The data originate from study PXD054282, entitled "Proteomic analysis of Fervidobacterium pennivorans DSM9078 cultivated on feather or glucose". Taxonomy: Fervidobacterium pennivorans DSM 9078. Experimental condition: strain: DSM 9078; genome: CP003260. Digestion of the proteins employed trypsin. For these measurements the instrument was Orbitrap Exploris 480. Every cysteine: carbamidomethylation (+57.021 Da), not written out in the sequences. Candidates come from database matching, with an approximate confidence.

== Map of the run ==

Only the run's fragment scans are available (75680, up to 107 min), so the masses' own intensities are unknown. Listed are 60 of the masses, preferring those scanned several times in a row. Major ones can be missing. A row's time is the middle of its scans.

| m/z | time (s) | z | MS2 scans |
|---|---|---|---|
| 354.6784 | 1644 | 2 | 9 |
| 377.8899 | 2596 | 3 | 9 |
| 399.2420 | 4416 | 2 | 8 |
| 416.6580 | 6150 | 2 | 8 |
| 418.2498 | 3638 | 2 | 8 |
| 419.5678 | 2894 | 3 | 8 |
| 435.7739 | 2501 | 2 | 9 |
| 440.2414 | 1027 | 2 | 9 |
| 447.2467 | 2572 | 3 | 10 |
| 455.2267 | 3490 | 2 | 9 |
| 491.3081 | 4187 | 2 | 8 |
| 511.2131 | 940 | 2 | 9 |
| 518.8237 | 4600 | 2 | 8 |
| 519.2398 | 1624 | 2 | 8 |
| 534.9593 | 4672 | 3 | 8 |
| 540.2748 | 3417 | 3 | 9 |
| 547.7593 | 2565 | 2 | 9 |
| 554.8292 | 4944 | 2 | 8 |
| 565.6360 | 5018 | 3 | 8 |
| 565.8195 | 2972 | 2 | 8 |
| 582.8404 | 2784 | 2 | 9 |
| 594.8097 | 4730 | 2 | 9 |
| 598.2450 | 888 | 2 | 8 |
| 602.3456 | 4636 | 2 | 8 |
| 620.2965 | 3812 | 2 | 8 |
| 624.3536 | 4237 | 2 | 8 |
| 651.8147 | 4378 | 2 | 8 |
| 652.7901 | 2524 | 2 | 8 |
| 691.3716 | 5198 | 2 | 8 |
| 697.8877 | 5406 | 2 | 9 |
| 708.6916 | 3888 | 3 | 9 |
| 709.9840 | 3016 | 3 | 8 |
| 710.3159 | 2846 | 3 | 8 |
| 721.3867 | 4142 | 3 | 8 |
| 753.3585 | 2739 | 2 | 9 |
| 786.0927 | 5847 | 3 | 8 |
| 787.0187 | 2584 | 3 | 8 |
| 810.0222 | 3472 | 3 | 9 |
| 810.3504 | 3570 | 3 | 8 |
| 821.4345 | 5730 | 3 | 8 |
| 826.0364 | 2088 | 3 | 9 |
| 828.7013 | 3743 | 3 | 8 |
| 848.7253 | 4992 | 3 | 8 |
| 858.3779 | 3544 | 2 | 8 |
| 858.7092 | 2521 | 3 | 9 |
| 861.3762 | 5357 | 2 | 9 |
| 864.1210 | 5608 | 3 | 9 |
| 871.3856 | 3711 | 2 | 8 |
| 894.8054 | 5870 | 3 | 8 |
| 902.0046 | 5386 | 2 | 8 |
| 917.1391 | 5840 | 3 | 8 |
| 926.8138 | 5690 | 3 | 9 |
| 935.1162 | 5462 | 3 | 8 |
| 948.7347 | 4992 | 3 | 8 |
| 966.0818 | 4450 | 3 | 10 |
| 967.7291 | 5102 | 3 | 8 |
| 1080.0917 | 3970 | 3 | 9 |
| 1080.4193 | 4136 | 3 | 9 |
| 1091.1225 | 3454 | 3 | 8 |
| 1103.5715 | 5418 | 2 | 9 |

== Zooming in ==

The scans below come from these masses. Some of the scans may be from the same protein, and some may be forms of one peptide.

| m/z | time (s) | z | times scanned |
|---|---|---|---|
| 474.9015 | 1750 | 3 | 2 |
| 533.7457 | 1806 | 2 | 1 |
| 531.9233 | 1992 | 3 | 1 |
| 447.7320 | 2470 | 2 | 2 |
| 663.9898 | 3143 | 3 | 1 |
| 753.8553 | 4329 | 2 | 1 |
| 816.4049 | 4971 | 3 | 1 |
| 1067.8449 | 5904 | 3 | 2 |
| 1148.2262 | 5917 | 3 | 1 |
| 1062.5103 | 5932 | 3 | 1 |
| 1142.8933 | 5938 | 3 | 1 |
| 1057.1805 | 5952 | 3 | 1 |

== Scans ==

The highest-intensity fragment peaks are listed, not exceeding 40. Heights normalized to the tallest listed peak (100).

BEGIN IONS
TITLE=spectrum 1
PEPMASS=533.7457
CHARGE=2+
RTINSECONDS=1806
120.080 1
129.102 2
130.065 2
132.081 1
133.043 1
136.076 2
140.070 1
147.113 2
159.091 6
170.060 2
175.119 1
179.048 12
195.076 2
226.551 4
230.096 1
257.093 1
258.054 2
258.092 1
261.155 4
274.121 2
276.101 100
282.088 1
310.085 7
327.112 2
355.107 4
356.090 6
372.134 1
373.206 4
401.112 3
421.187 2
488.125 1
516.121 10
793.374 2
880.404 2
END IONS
Peak identities:
* 147.11 = y1 +K
* 373.21 = y3 +PE
* 793.37 = y7
* 880.40 = y8 +S
* 274.12 = b2 +WS
* 129.10 = y1-18
* 136.08 = imm. Y
* 159.09 = imm. W
Candidate: WSGAYEPEK
How sure: 0.75
Close rivals: none
Protein: ABC-type dipeptide transport system, periplasmic component (Ferpe_1462, H9UDD8), if the peptide is right

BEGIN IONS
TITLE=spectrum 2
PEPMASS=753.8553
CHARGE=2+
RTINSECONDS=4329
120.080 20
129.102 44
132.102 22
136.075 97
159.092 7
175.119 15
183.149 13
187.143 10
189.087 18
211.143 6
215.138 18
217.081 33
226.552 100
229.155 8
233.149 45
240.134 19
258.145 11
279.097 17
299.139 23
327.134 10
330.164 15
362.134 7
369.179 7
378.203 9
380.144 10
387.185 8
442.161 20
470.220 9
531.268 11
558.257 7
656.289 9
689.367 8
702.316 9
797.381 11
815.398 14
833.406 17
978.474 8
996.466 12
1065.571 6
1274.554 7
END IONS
Peak identities:
* 132.10 = y1 +L
* 233.15 = y2 +T
* 258.15 = b2 +EK
* 387.19 = b3 +E
* 833.41 = b7
* 996.47 = b8 +Y
* 1274.55 = b10 +YD
* 215.14 = y2-18
* 330.16 = y3-18
* 656.29 = y5-18
* 240.13 = b2-18
* 369.18 = b3-18
* 470.22 = b4-18
* 702.32 = b6-18
* 815.40 = b7-18
* 189.09 = int DT-28
* 217.08 = int DT
* 279.10 = int YD
* 299.14 = int YY-28
* 327.13 = int YY
* 362.13 = int ETM
* 378.20 = int TIY
* 380.14 = int YDT
* 442.16 = int YYD
* 136.08 = imm. Y
Candidate: EKETMTIYYDTL
How sure: 0.99
Close rivals: none
Protein: ABC-type dipeptide transport system, periplasmic component (Ferpe_1462, H9UDD8)

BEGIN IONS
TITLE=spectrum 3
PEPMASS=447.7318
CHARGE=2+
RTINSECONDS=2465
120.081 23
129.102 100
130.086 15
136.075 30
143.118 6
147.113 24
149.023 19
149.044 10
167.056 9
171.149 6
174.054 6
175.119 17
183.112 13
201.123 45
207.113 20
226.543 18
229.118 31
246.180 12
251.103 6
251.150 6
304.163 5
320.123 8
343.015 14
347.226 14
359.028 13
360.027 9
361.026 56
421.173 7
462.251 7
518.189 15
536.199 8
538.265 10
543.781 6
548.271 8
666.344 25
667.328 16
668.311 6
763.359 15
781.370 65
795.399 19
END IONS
Peak identities:
* 147.11 = y1 +K
* 246.18 = y2 +V
* 347.23 = y3 +T
* 666.34 = y5 +TW[+31.9898]
* 781.37 = y6 +D
* 229.12 = b2 +ID
* 129.10 = y1-18
* 130.09 = y1-17
* 548.27 = y4-17
* 763.36 = y6-18
* 201.12 = a2
* 421.17 = int TW[+31.9898]T
* 536.20 = int DTW[+31.9898]T
Candidate: IDTW[+31.9898]TVK
How sure: 0.90
Close rivals: none
Protein: ABC-type dipeptide transport system, periplasmic component (Ferpe_1462, H9UDD8)

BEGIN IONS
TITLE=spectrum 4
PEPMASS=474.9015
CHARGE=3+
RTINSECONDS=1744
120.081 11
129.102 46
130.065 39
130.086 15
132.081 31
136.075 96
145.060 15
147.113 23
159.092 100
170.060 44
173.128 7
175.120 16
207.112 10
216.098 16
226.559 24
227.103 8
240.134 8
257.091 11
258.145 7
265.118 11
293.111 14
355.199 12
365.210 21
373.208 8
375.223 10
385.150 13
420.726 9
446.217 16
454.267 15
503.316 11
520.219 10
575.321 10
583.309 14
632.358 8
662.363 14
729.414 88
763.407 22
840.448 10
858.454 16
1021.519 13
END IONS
Peak identities:
* 147.11 = y1 +K
* 375.22 = y3 +VE
* 503.32 = y4 +K
* 632.36 = y5 +E
* 729.41 = y6 +P
* 365.21 = y6^2
* 858.45 = y7 +E
* 1021.52 = y8 +Y
* 129.10 = y1-18
* 130.09 = y1-17
* 258.15 = y2-18
* 840.45 = y7-18
* 420.73 = y7-18^2
* 145.06 = int SG
* 216.10 = int SGA
* 227.10 = int EP
* 265.12 = int YE-28
* 293.11 = int YE
* 355.20 = int PEK
* 454.27 = int PEKV
* 583.31 = int PEKVE
* 136.08 = imm. Y
* 159.09 = imm. W
Candidate: WSGAYEPEKVEK
How sure: 0.99
Close rivals: none
Protein: ABC-type dipeptide transport system, periplasmic component (Ferpe_1462, H9UDD8)

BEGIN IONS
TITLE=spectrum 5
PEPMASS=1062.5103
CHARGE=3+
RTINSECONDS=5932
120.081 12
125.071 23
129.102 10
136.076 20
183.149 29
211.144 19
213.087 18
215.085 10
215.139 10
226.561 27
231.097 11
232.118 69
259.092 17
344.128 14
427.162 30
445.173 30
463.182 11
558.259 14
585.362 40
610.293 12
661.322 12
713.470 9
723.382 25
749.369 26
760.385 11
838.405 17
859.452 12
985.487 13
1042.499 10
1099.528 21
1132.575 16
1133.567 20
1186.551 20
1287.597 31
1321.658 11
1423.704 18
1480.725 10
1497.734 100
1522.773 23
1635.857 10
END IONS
Peak identities:
* 585.36 = y5
* 1423.70 = y11
* 1522.77 = y12 +V
* 1635.86 = y13 +I
* 231.10 = b2 +ET
* 463.18 = b4 +MT
* 129.10 = y1-18
* 1133.57 = y19-18^2
* 213.09 = b2-18
* 344.13 = b3-18
* 445.17 = b4-18
* 558.26 = b5-18
* 136.08 = imm. Y
Candidate: ETMTIYYDTLM[+15.9949]TAIVCSNYWKPIVEK
How sure: 0.90
Close rivals: none
Protein: ABC-type dipeptide transport system, periplasmic component (Ferpe_1462, H9UDD8)

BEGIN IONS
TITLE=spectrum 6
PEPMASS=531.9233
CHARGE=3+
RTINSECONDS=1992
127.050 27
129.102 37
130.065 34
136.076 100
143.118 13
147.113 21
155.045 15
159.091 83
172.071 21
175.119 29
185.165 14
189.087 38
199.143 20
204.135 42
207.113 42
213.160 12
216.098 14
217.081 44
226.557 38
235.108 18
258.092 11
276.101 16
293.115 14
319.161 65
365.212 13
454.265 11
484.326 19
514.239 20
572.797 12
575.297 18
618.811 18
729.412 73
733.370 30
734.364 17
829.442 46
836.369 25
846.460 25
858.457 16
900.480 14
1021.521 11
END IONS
Compared with scan 4, the neutral mass is about 171.07 Da heavier. The peaks in common include scan 4's y1, y6, y6^2, y7 and y8.
Peak identities:
* 147.11 = y1 +K
* 729.41 = y6
* 365.21 = y6^2
* 858.46 = y7 +E
* 1021.52 = y8 +Y
* 575.30 = y10^2 +GA
* 618.81 = y11^2 +S
* 172.07 = b2 +GN
* 129.10 = y1-18
* 155.05 = b2-17
* 216.10 = int SGA
* 454.27 = int PEKV
* 136.08 = imm. Y
* 159.09 = imm. W
Candidate: GNWSGAYEPEKVEK
How sure: 0.99
Close rivals: none
Protein: ABC-type dipeptide transport system, periplasmic component (Ferpe_1462, H9UDD8)

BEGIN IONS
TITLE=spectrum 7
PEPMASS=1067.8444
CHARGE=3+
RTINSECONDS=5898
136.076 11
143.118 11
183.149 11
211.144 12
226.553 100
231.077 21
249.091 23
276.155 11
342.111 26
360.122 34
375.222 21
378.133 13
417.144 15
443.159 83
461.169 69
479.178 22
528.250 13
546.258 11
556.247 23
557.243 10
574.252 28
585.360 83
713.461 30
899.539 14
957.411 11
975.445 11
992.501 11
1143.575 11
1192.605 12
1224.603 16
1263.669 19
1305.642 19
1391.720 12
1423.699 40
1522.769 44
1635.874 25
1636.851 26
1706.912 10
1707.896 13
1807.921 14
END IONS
Relative to scan 5, the neutral mass is about 16.00 Da heavier. Shared peaks include scan 5's y5, y11, y12 and y13. Shifted by that mass: scan 5's b4 to 479.18.
Peak identities:
* 276.16 = y2 +EK
* 375.22 = y3 +V
* 585.36 = y5 +PI
* 713.46 = y6 +K
* 899.54 = y7 +W
* 1263.67 = y10 +SNY
* 1423.70 = y11 +C
* 1522.77 = y12 +V
* 1635.87 = y13 +I
* 1706.91 = y14 +A
* 1807.92 = y15 +T
* 1305.64 = y21^2
* 378.13 = b3 +ETM[+15.9949]
* 479.18 = b4 +T
* 360.12 = b3-18
* 461.17 = b4-18
* 574.25 = b5-18
* 183.15 = int PI-28
* 211.14 = int PI
* 249.09 = int TM[+15.9949]
* 136.08 = imm. Y
Candidate: ETM[+15.9949]TIYYDTLM[+15.9949]TAIVCSNYWKPIVEK
How sure: 0.99
Close rivals: none
Protein: ABC-type dipeptide transport system, periplasmic component (Ferpe_1462, H9UDD8)

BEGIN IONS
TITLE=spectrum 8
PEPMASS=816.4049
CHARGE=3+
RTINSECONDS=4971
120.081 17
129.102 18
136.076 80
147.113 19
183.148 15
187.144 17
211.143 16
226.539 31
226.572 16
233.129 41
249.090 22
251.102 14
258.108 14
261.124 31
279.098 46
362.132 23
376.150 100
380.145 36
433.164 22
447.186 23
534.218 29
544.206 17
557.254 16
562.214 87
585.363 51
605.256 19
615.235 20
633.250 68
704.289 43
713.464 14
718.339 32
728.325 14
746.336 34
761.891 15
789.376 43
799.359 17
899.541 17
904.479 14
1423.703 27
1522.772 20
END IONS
Relative to scan 5, this peptide measures about 738.32 Da lighter. Shared peaks include scan 5's y5, y11 and y12.
Peak identities:
* 147.11 = y1 +K
* 585.36 = y5
* 899.54 = y7 +WK
* 1423.70 = y11
* 1522.77 = y12 +V
* 761.89 = y12^2
* 904.48 = y15^2 +TAI
* 279.10 = b2 +YD
* 380.15 = b3 +T
* 129.10 = y1-18
* 362.13 = b3-18
* 251.10 = a2
* 136.08 = imm. Y
Candidate: YDTLM[+15.9949]TAIVCSNYWKPIVEK
How sure: 0.90
Close rivals: none
Protein: ABC-type dipeptide transport system, periplasmic component (Ferpe_1462, H9UDD8)

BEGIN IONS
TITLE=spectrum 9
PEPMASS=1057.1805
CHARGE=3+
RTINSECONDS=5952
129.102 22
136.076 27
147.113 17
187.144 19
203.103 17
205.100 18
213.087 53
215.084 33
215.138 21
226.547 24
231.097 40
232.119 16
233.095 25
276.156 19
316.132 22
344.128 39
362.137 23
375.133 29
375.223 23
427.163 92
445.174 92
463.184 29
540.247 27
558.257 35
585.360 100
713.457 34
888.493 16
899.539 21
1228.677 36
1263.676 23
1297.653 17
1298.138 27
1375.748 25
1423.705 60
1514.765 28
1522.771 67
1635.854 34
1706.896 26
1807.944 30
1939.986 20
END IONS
Against scan 5, this peptide measures about 15.99 Da lighter. Shared peaks include that scan's b2, b4, y5, y11, y12 and y13.
Peak identities:
* 147.11 = y1 +K
* 276.16 = y2 +E
* 375.22 = y3 +V
* 585.36 = y5 +PI
* 713.46 = y6 +K
* 899.54 = y7 +W
* 1263.68 = y10 +SNY
* 1423.71 = y11 +C
* 1522.77 = y12 +V
* 1635.85 = y13 +I
* 1706.90 = y14 +A
* 1807.94 = y15 +T
* 231.10 = b2 +ET
* 362.14 = b3 +M
* 463.18 = b4 +T
* 129.10 = y1-18
* 213.09 = b2-18
* 344.13 = b3-18
* 445.17 = b4-18
* 558.26 = b5-18
* 203.10 = a2
* 187.14 = int TI-28
* 205.10 = int TM-28
* 215.08 = int TM-18
* 215.14 = int TI
* 233.10 = int TM
* 136.08 = imm. Y
Candidate: ETMTIYYDTLMTAIVCSNYWKPIVEK
How sure: 0.99
Close rivals: none
Protein: ABC-type dipeptide transport system, periplasmic component (Ferpe_1462, H9UDD8)

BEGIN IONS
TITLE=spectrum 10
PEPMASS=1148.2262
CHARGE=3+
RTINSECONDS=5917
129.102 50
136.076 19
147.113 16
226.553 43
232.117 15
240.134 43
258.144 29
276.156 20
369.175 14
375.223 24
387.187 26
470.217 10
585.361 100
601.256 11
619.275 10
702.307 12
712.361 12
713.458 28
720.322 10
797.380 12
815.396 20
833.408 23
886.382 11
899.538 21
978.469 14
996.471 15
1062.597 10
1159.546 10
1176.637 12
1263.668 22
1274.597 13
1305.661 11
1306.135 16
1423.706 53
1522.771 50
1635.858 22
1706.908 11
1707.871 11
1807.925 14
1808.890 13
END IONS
Relative to scan 7, the neutral mass is about 241.15 Da heavier. Recurring here: that scan's y6, y7, y10, y11, y12, y13, y14 and y15. Shifted by that mass: that scan's b3 to 619.28 (b5 here), b4 to 720.32 (b6 here).
Peak identities:
* 147.11 = y1 +K
* 276.16 = y2 +E
* 375.22 = y3 +V
* 585.36 = y5 +PI
* 713.46 = y6 +K
* 899.54 = y7 +W
* 1062.60 = y8 +Y
* 1176.64 = y9 +N
* 1263.67 = y10 +S
* 1423.71 = y11 +C
* 712.36 = y11^2
* 1522.77 = y12 +V
* 1635.86 = y13 +I
* 1706.91 = y14 +A
* 1807.93 = y15 +T
* 258.14 = b2 +EK
* 387.19 = b3 +E
* 619.28 = b5 +TM
* 720.32 = b6 +T
* 833.41 = b7 +I
* 996.47 = b8 +Y
* 1159.55 = b9 +Y
* 129.10 = y1-18
* 240.13 = b2-18
* 369.18 = b3-18
* 702.31 = b6-18
* 815.40 = b7-18
* 978.47 = b8-18
* 136.08 = imm. Y
Candidate: EKETMTIYYDTLM[+15.9949]TAIVCSNYWKPIVEK
How sure: 0.99
Close rivals: none
Protein: ABC-type dipeptide transport system, periplasmic component (Ferpe_1462, H9UDD8)

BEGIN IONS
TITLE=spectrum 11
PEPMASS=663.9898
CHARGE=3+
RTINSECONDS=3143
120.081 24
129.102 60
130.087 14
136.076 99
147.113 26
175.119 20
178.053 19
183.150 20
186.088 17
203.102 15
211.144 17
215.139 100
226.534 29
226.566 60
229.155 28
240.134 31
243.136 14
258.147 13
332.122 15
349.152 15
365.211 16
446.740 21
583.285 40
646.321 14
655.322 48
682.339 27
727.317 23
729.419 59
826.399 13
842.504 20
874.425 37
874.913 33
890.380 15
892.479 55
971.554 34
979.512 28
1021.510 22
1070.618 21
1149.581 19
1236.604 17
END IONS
Against scan 6, the neutral mass is about 396.20 Da heavier. Shared peaks include scan 6's y1, y6, y6^2 and y8.
Peak identities:
* 147.11 = y1 +K
* 729.42 = y6
* 365.21 = y6^2
* 1021.51 = y8 +YE
* 1149.58 = y10 +GA
* 1236.60 = y11 +S
* 874.43 = y16^2
* 583.29 = y16^3
* 243.14 = b2 +EI
* 129.10 = y1-18
* 130.09 = y1-17
* 258.15 = y2-18
* 215.14 = a2
* 136.08 = imm. Y
Candidate: EIPGGNWSGAYEPEKVEK
How sure: 0.85
Close rivals: none
Protein: ABC-type dipeptide transport system, periplasmic component (Ferpe_1462, H9UDD8)

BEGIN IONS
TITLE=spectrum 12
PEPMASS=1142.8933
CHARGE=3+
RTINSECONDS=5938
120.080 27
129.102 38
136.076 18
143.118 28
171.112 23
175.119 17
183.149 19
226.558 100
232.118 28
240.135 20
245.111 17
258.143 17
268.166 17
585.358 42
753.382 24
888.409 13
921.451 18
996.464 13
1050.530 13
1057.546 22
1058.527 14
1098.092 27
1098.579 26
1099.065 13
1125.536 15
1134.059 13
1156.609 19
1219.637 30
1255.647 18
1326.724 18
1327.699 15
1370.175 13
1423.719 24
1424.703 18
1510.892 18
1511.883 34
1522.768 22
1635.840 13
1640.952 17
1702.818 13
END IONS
Relative to scan 10, the neutral mass is about 16.00 Da lighter. The peaks in common include that scan's b2, b8, y5, y12 and y13.
Peak identities:
* 585.36 = y5
* 1522.77 = y12
* 1635.84 = y13 +I
* 258.14 = b2 +EK
* 996.46 = b8
* 129.10 = y1-18
* 753.38 = y12-17^2
* 240.14 = b2-18
* 136.08 = imm. Y
Candidate: EKETMTIYYDTLMTAIVCSNYWKPIVEK
How sure: 0.60
Close rivals: none
Protein: ABC-type dipeptide transport system, periplasmic component (Ferpe_1462, H9UDD8), if the peptide is right

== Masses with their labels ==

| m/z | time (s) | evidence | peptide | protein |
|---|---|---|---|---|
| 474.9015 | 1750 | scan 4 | WSGAYEPEKVEK | ABC-type dipeptide transport system, periplasmic component (H9UDD8) |
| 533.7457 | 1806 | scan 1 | WSGAYEPEK (uncertain) | ABC-type dipeptide transport system, periplasmic component (H9UDD8), if the peptide is right |
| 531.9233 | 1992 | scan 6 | GNWSGAYEPEKVEK | ABC-type dipeptide transport system, periplasmic component (H9UDD8) |
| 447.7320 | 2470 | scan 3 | IDTW[+31.9898]TVK | ABC-type dipeptide transport system, periplasmic component (H9UDD8) |
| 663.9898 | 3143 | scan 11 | EIPGGNWSGAYEPEKVEK | ABC-type dipeptide transport system, periplasmic component (H9UDD8) |
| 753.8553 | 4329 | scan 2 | EKETMTIYYDTL | ABC-type dipeptide transport system, periplasmic component (H9UDD8) |
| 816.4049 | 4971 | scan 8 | YDTLM[+15.9949]TAIVCSNYWKPIVEK | ABC-type dipeptide transport system, periplasmic component (H9UDD8) |
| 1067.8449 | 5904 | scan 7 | ETM[+15.9949]TIYYDTLM[+15.9949]TAIVCSNYWKPIVEK | ABC-type dipeptide transport system, periplasmic component (H9UDD8) |
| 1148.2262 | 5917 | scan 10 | EKETMTIYYDTLM[+15.9949]TAIVCSNYWKPIVEK | ABC-type dipeptide transport system, periplasmic component (H9UDD8) |
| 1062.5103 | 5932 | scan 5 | ETMTIYYDTLM[+15.9949]TAIVCSNYWKPIVEK | ABC-type dipeptide transport system, periplasmic component (H9UDD8) |
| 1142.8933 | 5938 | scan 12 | EKETMTIYYDTLMTAIVCSNYWKPIVEK (uncertain) | ABC-type dipeptide transport system, periplasmic component (H9UDD8), if the peptide is right |
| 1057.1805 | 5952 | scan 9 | ETMTIYYDTLMTAIVCSNYWKPIVEK | ABC-type dipeptide transport system, periplasmic component (H9UDD8) |

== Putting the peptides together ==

- Scans 2, 3, 4, 5, 6, 7, 8, 9, 10 and 11: 8 peptides of ABC-type dipeptide transport system, periplasmic component (Ferpe_1462, H9UDD8). These scans cover residues 118-142 and 147-174 of its 604 residues. Scans 1 and 12 may belong here too.